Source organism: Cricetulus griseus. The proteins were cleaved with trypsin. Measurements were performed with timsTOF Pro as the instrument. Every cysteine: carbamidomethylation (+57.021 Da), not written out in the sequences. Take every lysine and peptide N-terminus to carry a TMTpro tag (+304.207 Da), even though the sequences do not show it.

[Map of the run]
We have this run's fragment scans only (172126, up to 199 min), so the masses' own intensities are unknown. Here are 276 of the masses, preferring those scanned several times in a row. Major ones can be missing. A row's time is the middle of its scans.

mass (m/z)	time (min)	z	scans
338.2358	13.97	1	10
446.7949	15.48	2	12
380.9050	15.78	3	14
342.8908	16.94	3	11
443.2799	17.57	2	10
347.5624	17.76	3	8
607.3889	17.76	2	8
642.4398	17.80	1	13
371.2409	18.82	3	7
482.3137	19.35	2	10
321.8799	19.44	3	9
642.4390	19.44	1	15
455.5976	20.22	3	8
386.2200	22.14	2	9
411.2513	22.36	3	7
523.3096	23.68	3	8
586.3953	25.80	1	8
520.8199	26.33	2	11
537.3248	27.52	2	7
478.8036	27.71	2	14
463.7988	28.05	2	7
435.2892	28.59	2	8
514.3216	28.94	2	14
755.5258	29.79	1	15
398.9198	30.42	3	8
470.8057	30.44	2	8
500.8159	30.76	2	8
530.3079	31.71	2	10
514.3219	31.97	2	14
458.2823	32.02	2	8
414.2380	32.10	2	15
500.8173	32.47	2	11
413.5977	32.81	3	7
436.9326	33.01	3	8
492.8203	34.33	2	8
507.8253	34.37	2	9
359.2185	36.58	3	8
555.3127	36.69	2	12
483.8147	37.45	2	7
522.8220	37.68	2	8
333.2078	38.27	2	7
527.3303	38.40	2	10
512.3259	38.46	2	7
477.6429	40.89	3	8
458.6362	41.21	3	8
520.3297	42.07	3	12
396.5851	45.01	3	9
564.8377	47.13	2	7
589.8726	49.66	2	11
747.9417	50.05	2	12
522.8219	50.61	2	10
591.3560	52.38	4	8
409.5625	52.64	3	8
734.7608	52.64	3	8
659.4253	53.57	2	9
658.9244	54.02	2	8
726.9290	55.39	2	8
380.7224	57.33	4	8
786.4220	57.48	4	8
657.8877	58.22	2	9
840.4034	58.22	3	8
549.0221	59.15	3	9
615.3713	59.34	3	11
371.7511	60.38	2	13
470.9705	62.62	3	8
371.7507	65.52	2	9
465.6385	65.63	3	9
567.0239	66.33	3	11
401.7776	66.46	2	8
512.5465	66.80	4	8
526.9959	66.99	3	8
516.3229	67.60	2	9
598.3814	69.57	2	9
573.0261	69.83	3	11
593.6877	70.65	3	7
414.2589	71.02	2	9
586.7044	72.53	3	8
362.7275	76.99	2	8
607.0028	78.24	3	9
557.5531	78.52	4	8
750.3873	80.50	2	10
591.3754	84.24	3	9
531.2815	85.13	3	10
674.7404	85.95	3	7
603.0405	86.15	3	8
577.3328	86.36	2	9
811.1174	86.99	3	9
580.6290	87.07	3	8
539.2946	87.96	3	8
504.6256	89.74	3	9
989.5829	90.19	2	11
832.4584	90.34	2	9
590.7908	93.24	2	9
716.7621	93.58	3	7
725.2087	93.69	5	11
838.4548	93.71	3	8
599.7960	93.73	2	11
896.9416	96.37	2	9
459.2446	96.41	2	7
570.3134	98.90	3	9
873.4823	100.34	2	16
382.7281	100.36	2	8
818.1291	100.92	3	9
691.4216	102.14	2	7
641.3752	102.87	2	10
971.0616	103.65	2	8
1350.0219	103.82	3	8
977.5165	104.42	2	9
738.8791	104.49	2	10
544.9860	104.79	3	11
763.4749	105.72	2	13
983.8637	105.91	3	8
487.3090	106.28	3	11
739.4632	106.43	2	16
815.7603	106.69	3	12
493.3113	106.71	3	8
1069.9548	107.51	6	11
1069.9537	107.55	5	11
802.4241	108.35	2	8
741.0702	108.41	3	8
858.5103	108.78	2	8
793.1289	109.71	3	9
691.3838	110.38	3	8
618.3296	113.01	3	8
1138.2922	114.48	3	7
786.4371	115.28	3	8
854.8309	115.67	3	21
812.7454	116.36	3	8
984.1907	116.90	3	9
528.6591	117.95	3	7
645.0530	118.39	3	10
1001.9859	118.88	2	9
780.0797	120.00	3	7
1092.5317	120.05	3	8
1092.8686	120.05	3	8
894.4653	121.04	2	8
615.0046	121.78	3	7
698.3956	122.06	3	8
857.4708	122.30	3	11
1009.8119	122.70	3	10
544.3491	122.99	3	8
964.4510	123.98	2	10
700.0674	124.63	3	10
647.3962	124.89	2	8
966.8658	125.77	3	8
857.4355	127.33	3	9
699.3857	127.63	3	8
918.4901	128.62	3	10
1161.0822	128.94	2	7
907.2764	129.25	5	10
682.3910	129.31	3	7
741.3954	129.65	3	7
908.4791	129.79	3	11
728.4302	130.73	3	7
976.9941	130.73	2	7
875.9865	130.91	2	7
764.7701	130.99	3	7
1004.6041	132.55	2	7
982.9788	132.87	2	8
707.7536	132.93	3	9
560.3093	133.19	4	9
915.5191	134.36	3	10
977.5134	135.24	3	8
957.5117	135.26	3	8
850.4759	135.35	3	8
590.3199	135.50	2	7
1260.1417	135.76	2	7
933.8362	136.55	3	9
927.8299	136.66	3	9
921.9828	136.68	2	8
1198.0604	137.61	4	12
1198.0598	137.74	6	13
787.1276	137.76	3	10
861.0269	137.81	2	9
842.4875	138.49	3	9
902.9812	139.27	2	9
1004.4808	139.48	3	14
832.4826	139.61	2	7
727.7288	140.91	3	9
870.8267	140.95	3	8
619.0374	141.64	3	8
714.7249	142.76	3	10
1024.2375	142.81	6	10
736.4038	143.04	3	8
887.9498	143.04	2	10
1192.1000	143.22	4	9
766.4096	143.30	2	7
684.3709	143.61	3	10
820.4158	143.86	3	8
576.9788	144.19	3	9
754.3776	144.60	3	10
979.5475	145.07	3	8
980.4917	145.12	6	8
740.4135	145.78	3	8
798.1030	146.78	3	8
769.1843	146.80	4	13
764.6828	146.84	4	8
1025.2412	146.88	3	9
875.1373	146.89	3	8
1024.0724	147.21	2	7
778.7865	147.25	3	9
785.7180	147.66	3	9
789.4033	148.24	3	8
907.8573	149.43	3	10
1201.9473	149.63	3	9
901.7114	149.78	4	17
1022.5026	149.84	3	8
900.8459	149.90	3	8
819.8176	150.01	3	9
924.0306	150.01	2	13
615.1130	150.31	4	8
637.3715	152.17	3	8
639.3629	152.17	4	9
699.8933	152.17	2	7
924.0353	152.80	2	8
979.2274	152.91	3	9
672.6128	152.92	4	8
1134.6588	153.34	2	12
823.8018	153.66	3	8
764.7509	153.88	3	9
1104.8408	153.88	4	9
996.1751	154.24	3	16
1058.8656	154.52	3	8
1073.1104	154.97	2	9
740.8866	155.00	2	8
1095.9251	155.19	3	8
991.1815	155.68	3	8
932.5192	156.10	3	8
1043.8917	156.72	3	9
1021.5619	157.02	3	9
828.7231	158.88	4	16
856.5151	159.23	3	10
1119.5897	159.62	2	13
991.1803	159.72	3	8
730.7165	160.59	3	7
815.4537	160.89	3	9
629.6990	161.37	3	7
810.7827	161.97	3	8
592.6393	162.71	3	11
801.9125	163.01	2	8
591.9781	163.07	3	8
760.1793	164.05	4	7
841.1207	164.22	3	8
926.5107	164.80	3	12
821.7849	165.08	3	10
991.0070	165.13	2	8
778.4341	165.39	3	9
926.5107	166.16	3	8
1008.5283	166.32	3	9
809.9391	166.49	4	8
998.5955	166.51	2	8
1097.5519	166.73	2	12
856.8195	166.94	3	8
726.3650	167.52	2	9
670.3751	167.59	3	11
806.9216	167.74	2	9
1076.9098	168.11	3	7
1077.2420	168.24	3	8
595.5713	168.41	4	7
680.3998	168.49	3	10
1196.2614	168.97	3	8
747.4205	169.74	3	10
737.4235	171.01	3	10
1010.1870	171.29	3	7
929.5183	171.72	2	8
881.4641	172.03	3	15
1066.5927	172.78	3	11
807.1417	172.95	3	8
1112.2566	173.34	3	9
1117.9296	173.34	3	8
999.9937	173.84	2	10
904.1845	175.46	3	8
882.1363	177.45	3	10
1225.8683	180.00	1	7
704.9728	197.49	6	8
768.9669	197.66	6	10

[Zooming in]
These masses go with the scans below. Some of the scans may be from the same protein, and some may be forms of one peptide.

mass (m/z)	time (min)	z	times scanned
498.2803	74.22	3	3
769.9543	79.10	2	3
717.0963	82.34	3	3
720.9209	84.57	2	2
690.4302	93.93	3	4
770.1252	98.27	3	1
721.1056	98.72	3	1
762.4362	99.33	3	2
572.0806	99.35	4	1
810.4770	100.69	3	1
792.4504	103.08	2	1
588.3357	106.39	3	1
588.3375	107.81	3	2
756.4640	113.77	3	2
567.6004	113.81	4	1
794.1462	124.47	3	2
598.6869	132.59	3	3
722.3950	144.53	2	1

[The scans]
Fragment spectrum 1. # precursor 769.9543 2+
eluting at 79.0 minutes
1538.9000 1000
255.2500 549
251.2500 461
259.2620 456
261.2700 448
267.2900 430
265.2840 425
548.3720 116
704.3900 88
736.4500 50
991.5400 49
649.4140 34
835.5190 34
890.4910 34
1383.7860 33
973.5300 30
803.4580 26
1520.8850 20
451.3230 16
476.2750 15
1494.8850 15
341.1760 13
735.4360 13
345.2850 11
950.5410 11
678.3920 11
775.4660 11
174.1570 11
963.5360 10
First choice: GNLDVSTPK (0.90)
Assignments: 451.3230 is y1, 476.2750 is b2, 548.3720 is y2, 649.4140 is y3, 704.3900 is b4, 736.4500 is y4, 775.4660 is a5, 803.4580 is b5, 835.5190 is y5, 890.4910 is b6, 950.5410 is y6, 963.5360 is a7, 973.5300 is b7-H2O, 991.5400 is b7, 1538.9000 is p

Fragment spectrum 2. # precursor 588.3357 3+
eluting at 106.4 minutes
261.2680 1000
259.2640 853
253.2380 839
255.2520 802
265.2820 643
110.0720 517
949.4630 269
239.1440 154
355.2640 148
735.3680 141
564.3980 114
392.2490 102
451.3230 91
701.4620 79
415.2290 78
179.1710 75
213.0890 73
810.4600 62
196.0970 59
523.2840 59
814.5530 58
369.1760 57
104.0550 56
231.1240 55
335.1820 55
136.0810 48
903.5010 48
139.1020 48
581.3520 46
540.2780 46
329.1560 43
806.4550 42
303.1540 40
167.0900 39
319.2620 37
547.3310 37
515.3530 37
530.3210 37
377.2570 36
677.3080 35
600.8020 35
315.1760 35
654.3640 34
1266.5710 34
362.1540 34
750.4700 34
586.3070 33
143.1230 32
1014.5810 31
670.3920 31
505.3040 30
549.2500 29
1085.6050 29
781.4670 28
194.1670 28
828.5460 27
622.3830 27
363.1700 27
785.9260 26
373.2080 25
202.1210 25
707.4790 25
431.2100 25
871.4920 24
First choice: SMPDVDLHIK (0.40) / SMPDVDLHLK (0.40)
The sequence fits with Ile and with Leu.
Assignments, assuming the first: 104.0550 is Imm-M, 110.0720 is Imm-H, 392.2490 is b1, 451.3230 is y1, 523.2840 is b2, 564.3980 is y2, 701.4620 is y3, 735.3680 is b4, 814.5530 is y4, 949.4630 is b6

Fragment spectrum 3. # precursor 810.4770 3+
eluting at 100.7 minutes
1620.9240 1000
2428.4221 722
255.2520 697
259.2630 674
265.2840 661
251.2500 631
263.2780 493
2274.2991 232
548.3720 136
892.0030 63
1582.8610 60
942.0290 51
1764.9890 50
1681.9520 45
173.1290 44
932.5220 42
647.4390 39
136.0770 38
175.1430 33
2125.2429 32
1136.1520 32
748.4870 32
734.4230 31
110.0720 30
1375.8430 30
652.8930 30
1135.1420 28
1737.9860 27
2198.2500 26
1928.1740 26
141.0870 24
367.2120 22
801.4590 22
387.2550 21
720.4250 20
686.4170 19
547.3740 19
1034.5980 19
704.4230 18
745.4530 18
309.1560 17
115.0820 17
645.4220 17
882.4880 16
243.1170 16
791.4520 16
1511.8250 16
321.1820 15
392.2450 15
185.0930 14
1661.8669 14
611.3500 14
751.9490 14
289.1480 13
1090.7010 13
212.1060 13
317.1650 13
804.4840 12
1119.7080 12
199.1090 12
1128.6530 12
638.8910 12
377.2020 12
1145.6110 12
First choice: GPNIKGEYDVTVPK (0.90)
Assignments: 136.0770 is Imm-Y, 548.3720 is y2, 647.4390 is y3, 652.8930 is b7^2, 686.4170 is b4, 734.4230 is b8^2, 748.4870 is y4, 892.0030 is b11^2, 932.5220 is b12-H2O^2, 1034.5980 is y13^2, 1582.8610 is b9, 1681.9520 is b10, 1764.9890 is b11-H2O

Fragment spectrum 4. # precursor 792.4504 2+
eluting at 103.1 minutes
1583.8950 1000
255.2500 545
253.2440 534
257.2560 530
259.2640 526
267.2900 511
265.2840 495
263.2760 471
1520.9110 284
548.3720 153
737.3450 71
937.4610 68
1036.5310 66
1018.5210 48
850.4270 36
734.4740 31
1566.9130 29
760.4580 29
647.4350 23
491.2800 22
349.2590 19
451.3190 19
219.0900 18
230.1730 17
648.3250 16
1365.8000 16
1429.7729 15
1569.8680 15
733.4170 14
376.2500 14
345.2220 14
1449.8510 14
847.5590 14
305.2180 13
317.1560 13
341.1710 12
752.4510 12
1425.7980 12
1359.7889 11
First choice: ADMDISVPK (0.90)
Assignments: 376.2500 is b1, 451.3190 is y1, 491.2800 is b2, 548.3720 is y2, 647.4350 is y3, 734.4740 is y4, 737.3450 is b4, 847.5590 is y5, 850.4270 is b5, 937.4610 is b6, 1018.5210 is b7-H2O, 1036.5310 is b7, 1583.8950 is p

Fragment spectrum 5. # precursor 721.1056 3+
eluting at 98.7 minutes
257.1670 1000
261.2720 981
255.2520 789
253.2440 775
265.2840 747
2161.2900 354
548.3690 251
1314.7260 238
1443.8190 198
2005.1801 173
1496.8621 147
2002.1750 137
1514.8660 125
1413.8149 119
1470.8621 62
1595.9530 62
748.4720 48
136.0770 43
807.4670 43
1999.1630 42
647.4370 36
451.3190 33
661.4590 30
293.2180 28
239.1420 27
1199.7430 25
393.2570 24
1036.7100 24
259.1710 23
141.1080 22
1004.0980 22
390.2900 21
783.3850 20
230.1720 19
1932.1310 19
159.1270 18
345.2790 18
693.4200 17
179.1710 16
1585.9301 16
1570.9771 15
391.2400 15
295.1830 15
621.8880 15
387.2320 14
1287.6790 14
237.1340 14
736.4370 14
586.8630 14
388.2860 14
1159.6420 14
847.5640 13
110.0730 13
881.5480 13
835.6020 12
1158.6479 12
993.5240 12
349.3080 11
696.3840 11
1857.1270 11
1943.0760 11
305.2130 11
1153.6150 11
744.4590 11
Relative to scan 3, the neutral mass is about 268.11 Da lighter. Shared peaks include scan 3's y2 and y3. Moved by the same mass: that scan's b10 to 1413.8149 (b7 here).
First choice: IKGEYDVTVPK (0.85)
Assignments: 136.0770 is Imm-Y, 305.2130 is whole tag, 451.3190 is y1, 548.3690 is y2, 647.4370 is y3, 807.4670 is b9^2, 847.5640 is y5, 1413.8149 is b7, 1496.8621 is b8-H2O, 1514.8660 is b8, 2161.2900 is p

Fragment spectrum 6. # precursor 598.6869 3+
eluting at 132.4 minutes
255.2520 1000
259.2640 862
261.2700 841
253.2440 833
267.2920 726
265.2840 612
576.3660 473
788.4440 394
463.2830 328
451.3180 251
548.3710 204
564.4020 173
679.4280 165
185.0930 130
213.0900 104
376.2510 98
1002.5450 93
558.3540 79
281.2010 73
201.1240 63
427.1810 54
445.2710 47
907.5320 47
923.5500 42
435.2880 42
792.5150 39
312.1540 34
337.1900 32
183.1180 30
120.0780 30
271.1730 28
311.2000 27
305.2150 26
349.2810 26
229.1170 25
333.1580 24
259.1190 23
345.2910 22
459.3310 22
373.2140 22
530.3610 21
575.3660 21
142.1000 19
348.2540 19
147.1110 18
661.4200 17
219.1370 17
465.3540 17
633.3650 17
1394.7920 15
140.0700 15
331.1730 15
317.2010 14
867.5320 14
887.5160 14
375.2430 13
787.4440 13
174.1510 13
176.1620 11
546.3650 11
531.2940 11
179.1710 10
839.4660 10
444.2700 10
First choice: ASLPDVDLDLK (0.99)
Assignments: 305.2150 is whole tag, 312.1540 is int(PDV), 348.2540 is a1, 376.2510 is b1, 427.1810 is int(PDVD), 435.2880 is a2, 445.2710 is b2-H2O, 451.3180 is y1, 463.2830 is b2, 548.3710 is a3, 558.3540 is b3-H2O, 564.4020 is y2, 576.3660 is b3, 661.4200 is y3-H2O, 679.4280 is y3, 788.4440 is b5, 792.5150 is y4, 887.5160 is b6, 907.5320 is y5, 1002.5450 is b7

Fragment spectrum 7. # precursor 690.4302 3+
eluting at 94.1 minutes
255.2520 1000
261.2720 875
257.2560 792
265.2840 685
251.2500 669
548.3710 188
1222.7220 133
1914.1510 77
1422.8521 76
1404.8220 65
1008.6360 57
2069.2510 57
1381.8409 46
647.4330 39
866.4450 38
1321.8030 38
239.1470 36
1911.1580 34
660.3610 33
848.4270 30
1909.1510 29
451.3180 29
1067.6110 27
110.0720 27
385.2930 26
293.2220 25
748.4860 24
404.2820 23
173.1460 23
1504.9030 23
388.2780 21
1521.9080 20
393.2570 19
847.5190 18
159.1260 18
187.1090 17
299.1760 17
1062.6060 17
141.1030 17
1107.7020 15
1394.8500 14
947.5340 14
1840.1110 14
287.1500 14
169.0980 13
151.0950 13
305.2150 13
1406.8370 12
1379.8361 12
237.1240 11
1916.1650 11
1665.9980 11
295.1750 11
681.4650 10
First choice: VKGDVDVTVPK (0.90)
Assignments: 305.2150 is whole tag, 404.2820 is b1, 451.3180 is y1, 548.3710 is y2, 647.4330 is y3, 748.4860 is y4, 1008.6360 is b4, 1107.7020 is b5, 1222.7220 is b6, 1321.8030 is b7, 1394.8500 is a8, 1404.8220 is b8-H2O, 1422.8521 is b8, 1521.9080 is b9, 1665.9980 is y10

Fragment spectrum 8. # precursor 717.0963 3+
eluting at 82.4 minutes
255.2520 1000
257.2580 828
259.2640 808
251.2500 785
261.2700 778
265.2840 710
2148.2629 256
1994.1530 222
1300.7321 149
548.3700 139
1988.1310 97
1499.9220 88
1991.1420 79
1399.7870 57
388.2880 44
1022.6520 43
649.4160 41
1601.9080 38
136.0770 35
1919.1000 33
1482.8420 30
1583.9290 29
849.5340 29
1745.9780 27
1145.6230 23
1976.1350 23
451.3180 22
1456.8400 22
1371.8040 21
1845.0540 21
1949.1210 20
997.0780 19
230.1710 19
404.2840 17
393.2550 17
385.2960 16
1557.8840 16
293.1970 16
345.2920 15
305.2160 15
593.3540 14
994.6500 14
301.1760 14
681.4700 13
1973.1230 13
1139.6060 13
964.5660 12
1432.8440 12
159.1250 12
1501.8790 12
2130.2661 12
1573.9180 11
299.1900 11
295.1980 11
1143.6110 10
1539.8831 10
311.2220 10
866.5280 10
First choice: VKGEYDVTTPK (0.90)
Assignments: 136.0770 is Imm-Y, 404.2840 is b1, 451.3180 is y1, 548.3700 is y2, 593.3540 is b5^2, 649.4160 is y3, 849.5340 is y5, 964.5660 is y6, 994.6500 is a4, 1022.6520 is b4, 1300.7321 is b6, 1371.8040 is a7, 1399.7870 is b7, 1482.8420 is b8-H2O, 1601.9080 is b9, 1745.9780 is y10

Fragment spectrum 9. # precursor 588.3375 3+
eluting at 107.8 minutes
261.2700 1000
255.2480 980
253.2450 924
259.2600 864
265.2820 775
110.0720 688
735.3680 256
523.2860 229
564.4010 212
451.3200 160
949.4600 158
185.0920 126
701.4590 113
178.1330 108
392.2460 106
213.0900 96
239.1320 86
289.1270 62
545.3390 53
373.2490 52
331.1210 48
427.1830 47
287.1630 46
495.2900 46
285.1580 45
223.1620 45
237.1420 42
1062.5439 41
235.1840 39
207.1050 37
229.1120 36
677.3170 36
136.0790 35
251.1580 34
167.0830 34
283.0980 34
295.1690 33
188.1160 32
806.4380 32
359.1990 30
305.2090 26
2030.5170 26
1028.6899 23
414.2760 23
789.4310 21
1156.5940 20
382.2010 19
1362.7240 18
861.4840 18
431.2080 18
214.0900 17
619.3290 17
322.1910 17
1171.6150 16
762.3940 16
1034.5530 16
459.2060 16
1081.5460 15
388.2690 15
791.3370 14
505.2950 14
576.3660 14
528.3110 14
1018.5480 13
First choice: SMPDVDLHIK (0.50) / SMPDVDLHLK (0.50)
The sequence fits with Ile and with Leu.
Assignments, assuming the first: 110.0720 is Imm-H, 392.2460 is b1, 427.1830 is int(PDVD), 451.3200 is y1, 495.2900 is a2, 523.2860 is b2, 564.4010 is y2, 701.4590 is y3, 735.3680 is b4, 949.4600 is b6, 1034.5530 is a7, 1062.5439 is b7

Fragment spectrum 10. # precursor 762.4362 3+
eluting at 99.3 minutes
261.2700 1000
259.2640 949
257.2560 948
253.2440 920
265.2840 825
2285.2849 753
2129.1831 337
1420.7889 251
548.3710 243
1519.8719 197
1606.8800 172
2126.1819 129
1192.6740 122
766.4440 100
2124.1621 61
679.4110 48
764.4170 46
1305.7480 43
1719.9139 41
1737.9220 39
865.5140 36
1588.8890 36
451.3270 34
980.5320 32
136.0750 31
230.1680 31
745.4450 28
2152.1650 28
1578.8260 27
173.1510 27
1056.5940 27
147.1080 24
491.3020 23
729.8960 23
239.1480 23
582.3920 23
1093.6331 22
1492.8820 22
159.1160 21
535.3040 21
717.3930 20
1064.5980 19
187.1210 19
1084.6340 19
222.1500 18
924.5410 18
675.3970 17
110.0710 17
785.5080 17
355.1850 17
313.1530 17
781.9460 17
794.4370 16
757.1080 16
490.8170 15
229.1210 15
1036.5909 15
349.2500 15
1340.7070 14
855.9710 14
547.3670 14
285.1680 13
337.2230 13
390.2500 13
First choice: KGEGPDLDVSMPK (0.99)
Assignments: 451.3270 is y1, 548.3710 is y2, 679.4110 is y3, 766.4440 is y4, 865.5140 is y5, 980.5320 is y6, 1093.6331 is y7, 1192.6740 is b6, 1305.7480 is b7, 1420.7889 is b8, 1519.8719 is b9, 1588.8890 is b10-H2O, 1606.8800 is b10, 1719.9139 is b11-H2O, 1737.9220 is b11, 2285.2849 is p

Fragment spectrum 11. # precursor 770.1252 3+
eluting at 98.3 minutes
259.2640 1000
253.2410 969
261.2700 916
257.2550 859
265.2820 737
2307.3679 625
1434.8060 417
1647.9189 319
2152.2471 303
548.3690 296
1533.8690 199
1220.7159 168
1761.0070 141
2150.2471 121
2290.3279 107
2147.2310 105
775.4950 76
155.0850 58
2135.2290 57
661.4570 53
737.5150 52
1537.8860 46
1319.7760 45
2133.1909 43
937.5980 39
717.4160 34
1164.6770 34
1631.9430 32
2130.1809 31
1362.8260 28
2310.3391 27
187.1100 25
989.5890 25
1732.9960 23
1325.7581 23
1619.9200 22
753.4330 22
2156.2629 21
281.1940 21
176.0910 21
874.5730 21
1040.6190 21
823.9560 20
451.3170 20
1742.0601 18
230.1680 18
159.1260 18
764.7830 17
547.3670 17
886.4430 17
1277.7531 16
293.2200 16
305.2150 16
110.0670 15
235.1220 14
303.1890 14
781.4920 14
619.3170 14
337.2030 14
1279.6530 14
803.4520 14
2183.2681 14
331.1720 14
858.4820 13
First choice: KAEGPEVDVNLPK (0.99)
Assignments: 305.2150 is whole tag, 451.3170 is y1, 548.3690 is y2, 661.4570 is y3, 737.5150 is b1, 775.4950 is y4, 874.5730 is y5, 937.5980 is b3, 989.5890 is y6, 1220.7159 is b6, 1319.7760 is b7, 1434.8060 is b8, 1533.8690 is b9, 1619.9200 is a10, 1647.9189 is b10, 1732.9960 is a11, 1761.0070 is b11

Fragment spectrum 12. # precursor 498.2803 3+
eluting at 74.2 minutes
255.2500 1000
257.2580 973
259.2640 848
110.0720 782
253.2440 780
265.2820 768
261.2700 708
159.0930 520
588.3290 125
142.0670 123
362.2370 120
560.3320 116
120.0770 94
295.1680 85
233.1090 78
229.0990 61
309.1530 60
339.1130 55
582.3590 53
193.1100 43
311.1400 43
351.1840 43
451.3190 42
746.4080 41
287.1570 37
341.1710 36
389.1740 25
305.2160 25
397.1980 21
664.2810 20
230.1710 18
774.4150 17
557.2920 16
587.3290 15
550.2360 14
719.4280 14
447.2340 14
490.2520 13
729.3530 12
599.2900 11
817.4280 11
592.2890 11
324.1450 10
First choice: GPEWHMK (0.95)
Assignments: 110.0720 is Imm-H, 159.0930 is Imm-W, 305.2160 is whole tag, 362.2370 is b1, 447.2340 is b5-H2O^2, 451.3190 is y1, 557.2920 is y6-H2O^2, 560.3320 is a3, 582.3590 is y2, 588.3290 is b3, 719.4280 is y3, 774.4150 is b4

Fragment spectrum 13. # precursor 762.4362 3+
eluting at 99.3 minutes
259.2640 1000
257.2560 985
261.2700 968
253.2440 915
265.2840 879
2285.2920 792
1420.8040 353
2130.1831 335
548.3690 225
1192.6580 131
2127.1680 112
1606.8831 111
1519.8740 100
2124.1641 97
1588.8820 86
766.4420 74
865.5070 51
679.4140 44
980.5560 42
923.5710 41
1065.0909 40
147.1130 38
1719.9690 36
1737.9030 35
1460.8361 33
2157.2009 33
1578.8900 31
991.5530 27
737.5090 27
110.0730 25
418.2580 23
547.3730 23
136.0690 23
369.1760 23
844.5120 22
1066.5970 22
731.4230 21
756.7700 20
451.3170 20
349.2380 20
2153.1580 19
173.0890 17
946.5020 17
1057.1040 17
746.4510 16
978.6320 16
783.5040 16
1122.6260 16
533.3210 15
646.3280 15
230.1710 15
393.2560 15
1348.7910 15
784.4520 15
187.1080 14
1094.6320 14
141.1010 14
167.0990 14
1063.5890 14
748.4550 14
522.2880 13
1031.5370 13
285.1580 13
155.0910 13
The same precursor as scan 10 and at about the same time. The peaks in common include that scan's b9, b10, b11, y1, y2, y3, y4 and y5.
First choice: KGEGPDLDVSMPK (0.99)
Assignments: 451.3170 is y1, 548.3690 is y2, 679.4140 is y3, 737.5090 is b1, 756.7700 is p-NH3^3, 766.4420 is y4, 865.5070 is y5, 923.5710 is b3, 980.5560 is y6, 1192.6580 is b6, 1420.8040 is b8, 1519.8740 is b9, 1578.8900 is a10, 1588.8820 is b10-H2O, 1606.8831 is b10, 1737.9030 is b11, 2285.2920 is p

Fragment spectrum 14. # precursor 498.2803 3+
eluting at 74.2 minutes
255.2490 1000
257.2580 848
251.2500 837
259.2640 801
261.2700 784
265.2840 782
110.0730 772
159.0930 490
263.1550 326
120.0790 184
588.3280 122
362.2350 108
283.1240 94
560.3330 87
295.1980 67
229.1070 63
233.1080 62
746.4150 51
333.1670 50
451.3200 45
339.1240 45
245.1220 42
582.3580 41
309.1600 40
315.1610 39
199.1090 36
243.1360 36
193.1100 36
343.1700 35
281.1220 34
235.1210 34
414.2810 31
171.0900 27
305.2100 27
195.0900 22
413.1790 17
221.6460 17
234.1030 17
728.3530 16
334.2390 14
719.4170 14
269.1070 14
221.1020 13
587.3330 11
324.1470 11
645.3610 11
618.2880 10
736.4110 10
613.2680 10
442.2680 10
The same precursor as scan 12 and at about the same time. The peaks in common include scan 12's b1, b3, y1, y2 and y3.
First choice: GPEWHMK (0.95)
Assignments: 110.0730 is Imm-H, 159.0930 is Imm-W, 334.2390 is a1, 362.2350 is b1, 413.1790 is int(PEW), 451.3200 is y1, 560.3330 is a3, 582.3580 is y2, 588.3280 is b3, 719.4170 is y3

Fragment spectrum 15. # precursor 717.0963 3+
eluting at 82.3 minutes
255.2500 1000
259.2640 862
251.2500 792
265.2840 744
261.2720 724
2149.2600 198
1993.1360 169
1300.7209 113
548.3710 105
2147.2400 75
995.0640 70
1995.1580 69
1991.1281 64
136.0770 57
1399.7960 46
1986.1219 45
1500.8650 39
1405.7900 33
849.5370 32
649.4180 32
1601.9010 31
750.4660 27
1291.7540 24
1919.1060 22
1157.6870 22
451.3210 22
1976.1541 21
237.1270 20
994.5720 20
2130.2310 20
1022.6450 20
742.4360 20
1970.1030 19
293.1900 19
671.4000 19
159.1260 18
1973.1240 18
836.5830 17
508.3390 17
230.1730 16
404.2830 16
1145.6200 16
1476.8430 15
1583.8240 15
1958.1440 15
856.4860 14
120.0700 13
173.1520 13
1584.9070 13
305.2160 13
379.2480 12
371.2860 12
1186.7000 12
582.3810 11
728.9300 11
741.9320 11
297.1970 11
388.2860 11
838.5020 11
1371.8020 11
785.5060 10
Same precursor as scan 8 and at about the same time. Recurring here: scan 8's b4, b6, b7, b9, y1, y2, y3 and y5.
First choice: VKGEYDVTTPK (0.90)
Assignments: 136.0770 is Imm-Y, 305.2160 is whole tag, 404.2830 is b1, 451.3210 is y1, 548.3710 is y2, 649.4180 is y3, 741.9320 is b8-H2O^2, 750.4660 is y4, 836.5830 is b2, 849.5370 is y5, 1022.6450 is b4, 1300.7209 is b6, 1371.8020 is a7, 1399.7960 is b7, 1500.8650 is b8, 1601.9010 is b9, 2149.2600 is p
Probable co-eluting peptide: KVYYENAYGK, 3+, precursor 716.41. Ions: 508.3390 is y2, 671.4000 is y3, 742.4360 is y4, 856.4860 is y5, 1291.7540 is b5, 1405.7900 is b6

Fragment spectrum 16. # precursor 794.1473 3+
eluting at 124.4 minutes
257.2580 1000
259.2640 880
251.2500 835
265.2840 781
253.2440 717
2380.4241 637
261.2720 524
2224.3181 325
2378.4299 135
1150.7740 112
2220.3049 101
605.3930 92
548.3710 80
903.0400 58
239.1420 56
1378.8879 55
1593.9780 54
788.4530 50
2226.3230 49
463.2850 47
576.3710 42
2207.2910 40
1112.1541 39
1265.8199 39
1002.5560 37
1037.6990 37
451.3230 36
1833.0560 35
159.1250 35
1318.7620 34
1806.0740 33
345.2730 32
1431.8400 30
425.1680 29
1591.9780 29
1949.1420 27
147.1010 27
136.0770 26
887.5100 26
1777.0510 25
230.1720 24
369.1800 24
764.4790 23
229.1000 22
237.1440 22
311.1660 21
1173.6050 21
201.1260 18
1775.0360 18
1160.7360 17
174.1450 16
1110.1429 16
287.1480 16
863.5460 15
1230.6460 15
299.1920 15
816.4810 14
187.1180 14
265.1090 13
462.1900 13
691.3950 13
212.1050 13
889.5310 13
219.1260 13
Compared with scan 6, the neutral mass is about 586.38 Da heavier. The peaks in common include that scan's b2, b3, b5, b6, b7 and y1. Shifted by that mass: that scan's y2 to 1150.7740 (y5 here), y3 to 1265.8199 (y6 here), y4 to 1378.8879 (y7 here).
First choice: ASLPDVDLDLKGPK (0.90)
Assignments: 451.3230 is y1, 463.2850 is b2, 548.3710 is y2, 576.3710 is b3, 605.3930 is y3, 788.4530 is b5, 887.5100 is b6, 903.0400 is y11^2, 1002.5560 is b7, 1037.6990 is y4, 1150.7740 is y5, 1230.6460 is b9, 1265.8199 is y6, 1378.8879 is y7, 1833.0560 is b12, 2380.4241 is p

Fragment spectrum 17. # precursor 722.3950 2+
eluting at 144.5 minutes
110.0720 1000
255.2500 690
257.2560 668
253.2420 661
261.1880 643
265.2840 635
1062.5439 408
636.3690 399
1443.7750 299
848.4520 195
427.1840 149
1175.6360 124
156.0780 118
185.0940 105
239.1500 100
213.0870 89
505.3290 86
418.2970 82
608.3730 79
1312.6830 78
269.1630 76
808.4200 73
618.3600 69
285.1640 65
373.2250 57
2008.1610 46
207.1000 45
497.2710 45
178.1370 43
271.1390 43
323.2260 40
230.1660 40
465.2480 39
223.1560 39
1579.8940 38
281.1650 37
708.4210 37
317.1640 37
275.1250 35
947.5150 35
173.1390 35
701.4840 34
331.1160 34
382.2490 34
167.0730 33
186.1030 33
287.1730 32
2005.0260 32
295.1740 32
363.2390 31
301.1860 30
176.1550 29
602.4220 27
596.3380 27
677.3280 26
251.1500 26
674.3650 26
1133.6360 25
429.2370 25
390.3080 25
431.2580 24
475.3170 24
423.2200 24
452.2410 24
First choice: ISMPDVDLHI (0.50) / ISMPDVDLHL (0.50)
The sequence fits with Ile and with Leu.
Assignments, assuming the first: 110.0720 is Imm-H, 251.1500 is y2-H2O, 269.1630 is y2, 382.2490 is y3, 390.3080 is a1, 418.2970 is b1, 427.1840 is int(PDVD), 465.2480 is int(VDLH), 497.2710 is y4, 505.3290 is b2, 596.3380 is y5, 608.3730 is a3, 618.3600 is b3-H2O, 636.3690 is b3, 677.3280 is int(PDVDLH), 808.4200 is y7, 848.4520 is b5, 947.5150 is b6, 1062.5439 is b7, 1175.6360 is b8, 1312.6830 is b9, 1443.7750 is p

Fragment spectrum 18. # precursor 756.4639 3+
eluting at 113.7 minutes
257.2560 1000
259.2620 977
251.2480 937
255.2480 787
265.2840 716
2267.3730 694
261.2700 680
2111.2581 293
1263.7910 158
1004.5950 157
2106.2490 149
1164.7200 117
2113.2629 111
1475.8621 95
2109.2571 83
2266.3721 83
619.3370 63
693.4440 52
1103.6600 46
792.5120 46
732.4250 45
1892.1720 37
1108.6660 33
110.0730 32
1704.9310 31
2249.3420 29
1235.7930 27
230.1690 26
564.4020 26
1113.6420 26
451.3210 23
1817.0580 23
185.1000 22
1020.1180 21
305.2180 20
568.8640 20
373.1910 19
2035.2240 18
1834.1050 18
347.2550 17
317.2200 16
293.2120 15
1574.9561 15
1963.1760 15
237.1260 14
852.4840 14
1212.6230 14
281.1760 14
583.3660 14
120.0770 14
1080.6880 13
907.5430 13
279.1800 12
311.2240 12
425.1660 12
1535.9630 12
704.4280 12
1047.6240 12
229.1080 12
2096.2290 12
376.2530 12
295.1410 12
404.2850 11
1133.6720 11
First choice: AGGEIKVPDVELK (0.90)
Assignments: 376.2530 is b1, 451.3210 is y1, 564.4020 is y2, 619.3370 is b4, 693.4440 is y3, 704.4280 is a5, 732.4250 is b5, 792.5120 is y4, 852.4840 is b11^2, 907.5430 is y5, 1004.5950 is y6, 1103.6600 is y7, 1164.7200 is b6, 1235.7930 is a7, 1263.7910 is b7, 1475.8621 is b9, 1535.9630 is y8, 1574.9561 is b10, 1817.0580 is b12, 2267.3730 is p

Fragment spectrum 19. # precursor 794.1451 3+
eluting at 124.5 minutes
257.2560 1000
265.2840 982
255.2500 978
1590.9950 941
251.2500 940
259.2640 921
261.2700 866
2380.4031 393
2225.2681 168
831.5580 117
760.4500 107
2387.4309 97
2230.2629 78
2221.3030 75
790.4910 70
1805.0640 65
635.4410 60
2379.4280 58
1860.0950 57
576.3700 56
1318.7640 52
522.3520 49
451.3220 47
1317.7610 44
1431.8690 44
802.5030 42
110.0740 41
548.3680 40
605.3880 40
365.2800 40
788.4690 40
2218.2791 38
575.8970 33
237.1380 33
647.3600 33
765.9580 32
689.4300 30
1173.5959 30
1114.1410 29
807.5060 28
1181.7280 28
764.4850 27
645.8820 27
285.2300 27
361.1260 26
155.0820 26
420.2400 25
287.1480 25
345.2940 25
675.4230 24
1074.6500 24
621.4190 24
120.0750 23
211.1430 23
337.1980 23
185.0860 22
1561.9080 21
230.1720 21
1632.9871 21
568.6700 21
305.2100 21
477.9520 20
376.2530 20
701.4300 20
Relative to scan 6, this peptide measures about 586.37 Da heavier. Recurring here: that scan's b1, b3 and y1.
First choice: ASLPDVDLDLKGPK (0.90)
Assignments: 376.2530 is b1, 451.3220 is y1, 575.8970 is y5^2, 576.3700 is b3, 788.4690 is p-NH3^3, 1805.0640 is y11

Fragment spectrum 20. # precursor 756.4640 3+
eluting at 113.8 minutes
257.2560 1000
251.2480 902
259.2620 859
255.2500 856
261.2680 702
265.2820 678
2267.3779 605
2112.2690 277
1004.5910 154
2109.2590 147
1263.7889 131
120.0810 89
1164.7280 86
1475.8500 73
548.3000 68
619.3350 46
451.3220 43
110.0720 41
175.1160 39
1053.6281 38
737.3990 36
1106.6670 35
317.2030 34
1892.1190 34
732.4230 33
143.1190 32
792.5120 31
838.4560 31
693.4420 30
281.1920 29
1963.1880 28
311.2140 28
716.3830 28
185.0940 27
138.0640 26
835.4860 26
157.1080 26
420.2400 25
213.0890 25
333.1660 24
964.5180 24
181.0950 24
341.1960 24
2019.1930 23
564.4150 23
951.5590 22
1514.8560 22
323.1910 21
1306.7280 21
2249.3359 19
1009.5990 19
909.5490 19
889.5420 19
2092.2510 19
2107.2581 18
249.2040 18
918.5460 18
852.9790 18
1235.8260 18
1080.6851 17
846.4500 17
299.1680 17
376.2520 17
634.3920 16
The same precursor as scan 18 and at about the same time. Recurring here: that scan's b6, b7, b9, y1, y2, y3, y4 and y6.
First choice: AGGEIKVPDVELK (0.90)
Assignments: 376.2520 is b1, 451.3220 is y1, 564.4150 is y2, 619.3350 is b4, 693.4420 is y3, 732.4230 is b5, 792.5120 is y4, 889.5420 is y10^2, 909.5490 is y11-NH3^2, 1004.5910 is y6, 1164.7280 is b6, 1263.7889 is b7, 1475.8500 is b9, 1892.1190 is y12, 2267.3779 is p

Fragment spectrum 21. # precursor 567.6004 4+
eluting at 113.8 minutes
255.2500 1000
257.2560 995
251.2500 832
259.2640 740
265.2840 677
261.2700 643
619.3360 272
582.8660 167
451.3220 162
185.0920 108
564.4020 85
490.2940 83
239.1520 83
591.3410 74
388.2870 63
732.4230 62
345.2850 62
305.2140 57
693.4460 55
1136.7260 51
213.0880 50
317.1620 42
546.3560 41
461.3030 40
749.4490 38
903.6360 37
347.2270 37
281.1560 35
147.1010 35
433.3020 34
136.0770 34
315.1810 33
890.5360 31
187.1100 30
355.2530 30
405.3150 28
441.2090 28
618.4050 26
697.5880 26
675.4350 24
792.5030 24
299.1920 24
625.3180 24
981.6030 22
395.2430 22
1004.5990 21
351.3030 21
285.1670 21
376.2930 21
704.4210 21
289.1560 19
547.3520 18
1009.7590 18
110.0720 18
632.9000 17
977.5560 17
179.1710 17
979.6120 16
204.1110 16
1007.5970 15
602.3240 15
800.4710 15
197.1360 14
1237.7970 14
The same neutral mass as scan 20, at another charge and at about the same time. Shared peaks include scan 20's b4, b5, y1, y2, y3, y4 and y6.
First choice: AGGEIKVPDVELK (0.90)
Assignments: 305.2140 is whole tag, 347.2270 is y3^2, 451.3220 is y1, 490.2940 is b3, 564.4020 is y2, 582.8660 is b6^2, 591.3410 is a4, 619.3360 is b4, 675.4350 is y3-H2O, 693.4460 is y3, 704.4210 is a5, 732.4230 is b5, 792.5030 is y4, 1004.5990 is y6

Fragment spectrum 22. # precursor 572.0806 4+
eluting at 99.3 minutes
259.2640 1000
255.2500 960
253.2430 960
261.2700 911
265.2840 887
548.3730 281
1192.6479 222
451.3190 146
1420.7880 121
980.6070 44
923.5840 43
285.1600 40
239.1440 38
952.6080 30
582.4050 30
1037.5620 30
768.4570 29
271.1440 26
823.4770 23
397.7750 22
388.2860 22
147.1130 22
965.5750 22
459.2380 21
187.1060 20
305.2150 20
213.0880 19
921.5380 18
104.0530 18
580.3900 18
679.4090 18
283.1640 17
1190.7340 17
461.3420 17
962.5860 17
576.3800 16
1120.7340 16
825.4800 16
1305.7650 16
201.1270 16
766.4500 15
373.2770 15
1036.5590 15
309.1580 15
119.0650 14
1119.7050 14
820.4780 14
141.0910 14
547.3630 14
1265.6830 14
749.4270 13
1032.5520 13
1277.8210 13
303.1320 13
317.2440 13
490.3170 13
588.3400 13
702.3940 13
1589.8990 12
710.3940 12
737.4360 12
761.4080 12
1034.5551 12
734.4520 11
Same neutral mass as scan 10, at another charge and at about the same time. The peaks in common include scan 10's b7, b8, y1, y2, y3 and y4.
First choice: KGEGPDLDVSMPK (0.90)
Assignments: 104.0530 is Imm-M, 305.2150 is whole tag, 397.7750 is b2^2, 451.3190 is y1, 548.3730 is y2, 588.3400 is b6-NH3^2, 679.4090 is y3, 702.3940 is b8-NH3^2, 749.4270 is y4-NH3, 766.4500 is y4, 923.5840 is b3, 952.6080 is a4, 962.5860 is b4-H2O, 980.6070 is b4, 1305.7650 is b7, 1420.7880 is b8

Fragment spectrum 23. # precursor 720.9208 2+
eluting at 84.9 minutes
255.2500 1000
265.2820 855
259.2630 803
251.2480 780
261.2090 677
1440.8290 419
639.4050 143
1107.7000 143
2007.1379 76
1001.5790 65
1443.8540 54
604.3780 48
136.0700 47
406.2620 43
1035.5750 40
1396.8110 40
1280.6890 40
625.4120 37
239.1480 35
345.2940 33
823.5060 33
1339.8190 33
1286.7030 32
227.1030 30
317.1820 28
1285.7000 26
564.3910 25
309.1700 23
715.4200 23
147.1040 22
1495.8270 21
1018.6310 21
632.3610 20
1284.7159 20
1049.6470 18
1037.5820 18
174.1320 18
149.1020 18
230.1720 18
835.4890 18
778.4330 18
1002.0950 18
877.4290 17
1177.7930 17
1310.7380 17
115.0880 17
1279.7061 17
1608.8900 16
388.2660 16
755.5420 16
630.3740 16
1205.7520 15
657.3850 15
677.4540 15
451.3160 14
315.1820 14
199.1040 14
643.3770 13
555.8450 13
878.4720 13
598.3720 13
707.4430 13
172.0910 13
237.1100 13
First choice: TPEMNIK (0.90)
Assignments: 406.2620 is b1, 451.3160 is y1, 564.3910 is y2, 632.3610 is b3, 877.4290 is b5, 1035.5750 is y6, 1440.8290 is p

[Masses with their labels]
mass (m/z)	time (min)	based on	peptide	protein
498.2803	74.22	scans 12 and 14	GPEWHMK	Ahnak
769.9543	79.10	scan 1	GNLDVSTPK	Ahnak
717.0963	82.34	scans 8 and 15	VKGEYDVTTPK	Ahnak
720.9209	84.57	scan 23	TPEMNIK	Ahnak
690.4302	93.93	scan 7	VKGDVDVTVPK	Ahnak
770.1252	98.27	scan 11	KAEGPEVDVNLPK	Ahnak
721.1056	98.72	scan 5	IKGEYDVTVPK	Ahnak
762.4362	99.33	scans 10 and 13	KGEGPDLDVSMPK	Ahnak
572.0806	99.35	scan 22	KGEGPDLDVSMPK	Ahnak
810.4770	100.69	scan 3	GPNIKGEYDVTVPK	Ahnak
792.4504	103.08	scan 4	ADMDISVPK	Ahnak
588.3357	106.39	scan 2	SMPDVDLHIK (I or L uncertain)	Ahnak
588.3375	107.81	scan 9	SMPDVDLHIK (I or L uncertain)	Ahnak
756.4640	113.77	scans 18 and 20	AGGEIKVPDVELK	Ahnak
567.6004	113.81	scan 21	AGGEIKVPDVELK	Ahnak
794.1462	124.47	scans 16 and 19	ASLPDVDLDLKGPK	Ahnak
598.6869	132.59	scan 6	ASLPDVDLDLK	Ahnak
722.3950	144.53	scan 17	ISMPDVDLHI (I or L uncertain)	Ahnak

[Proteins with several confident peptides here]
- Scans 1, 2, 3, 4, 5, 6, 7, 8, 9, 10, 11, 12, 13, 14, 15, 16, 17, 18, 19, 20, 21, 22 and 23: 15 peptides of Neuroblast differentiation-associated protein AHNAK isoform X20 (Ahnak, A0A9J7GVT0). These scans cover residues 699-709, 713-723, 763-775, 843-855, 870-876, 936-942, 957-970, 1012-1033, 1067-1080, 1083-1091 and 1209-1219 of its 5551 residues.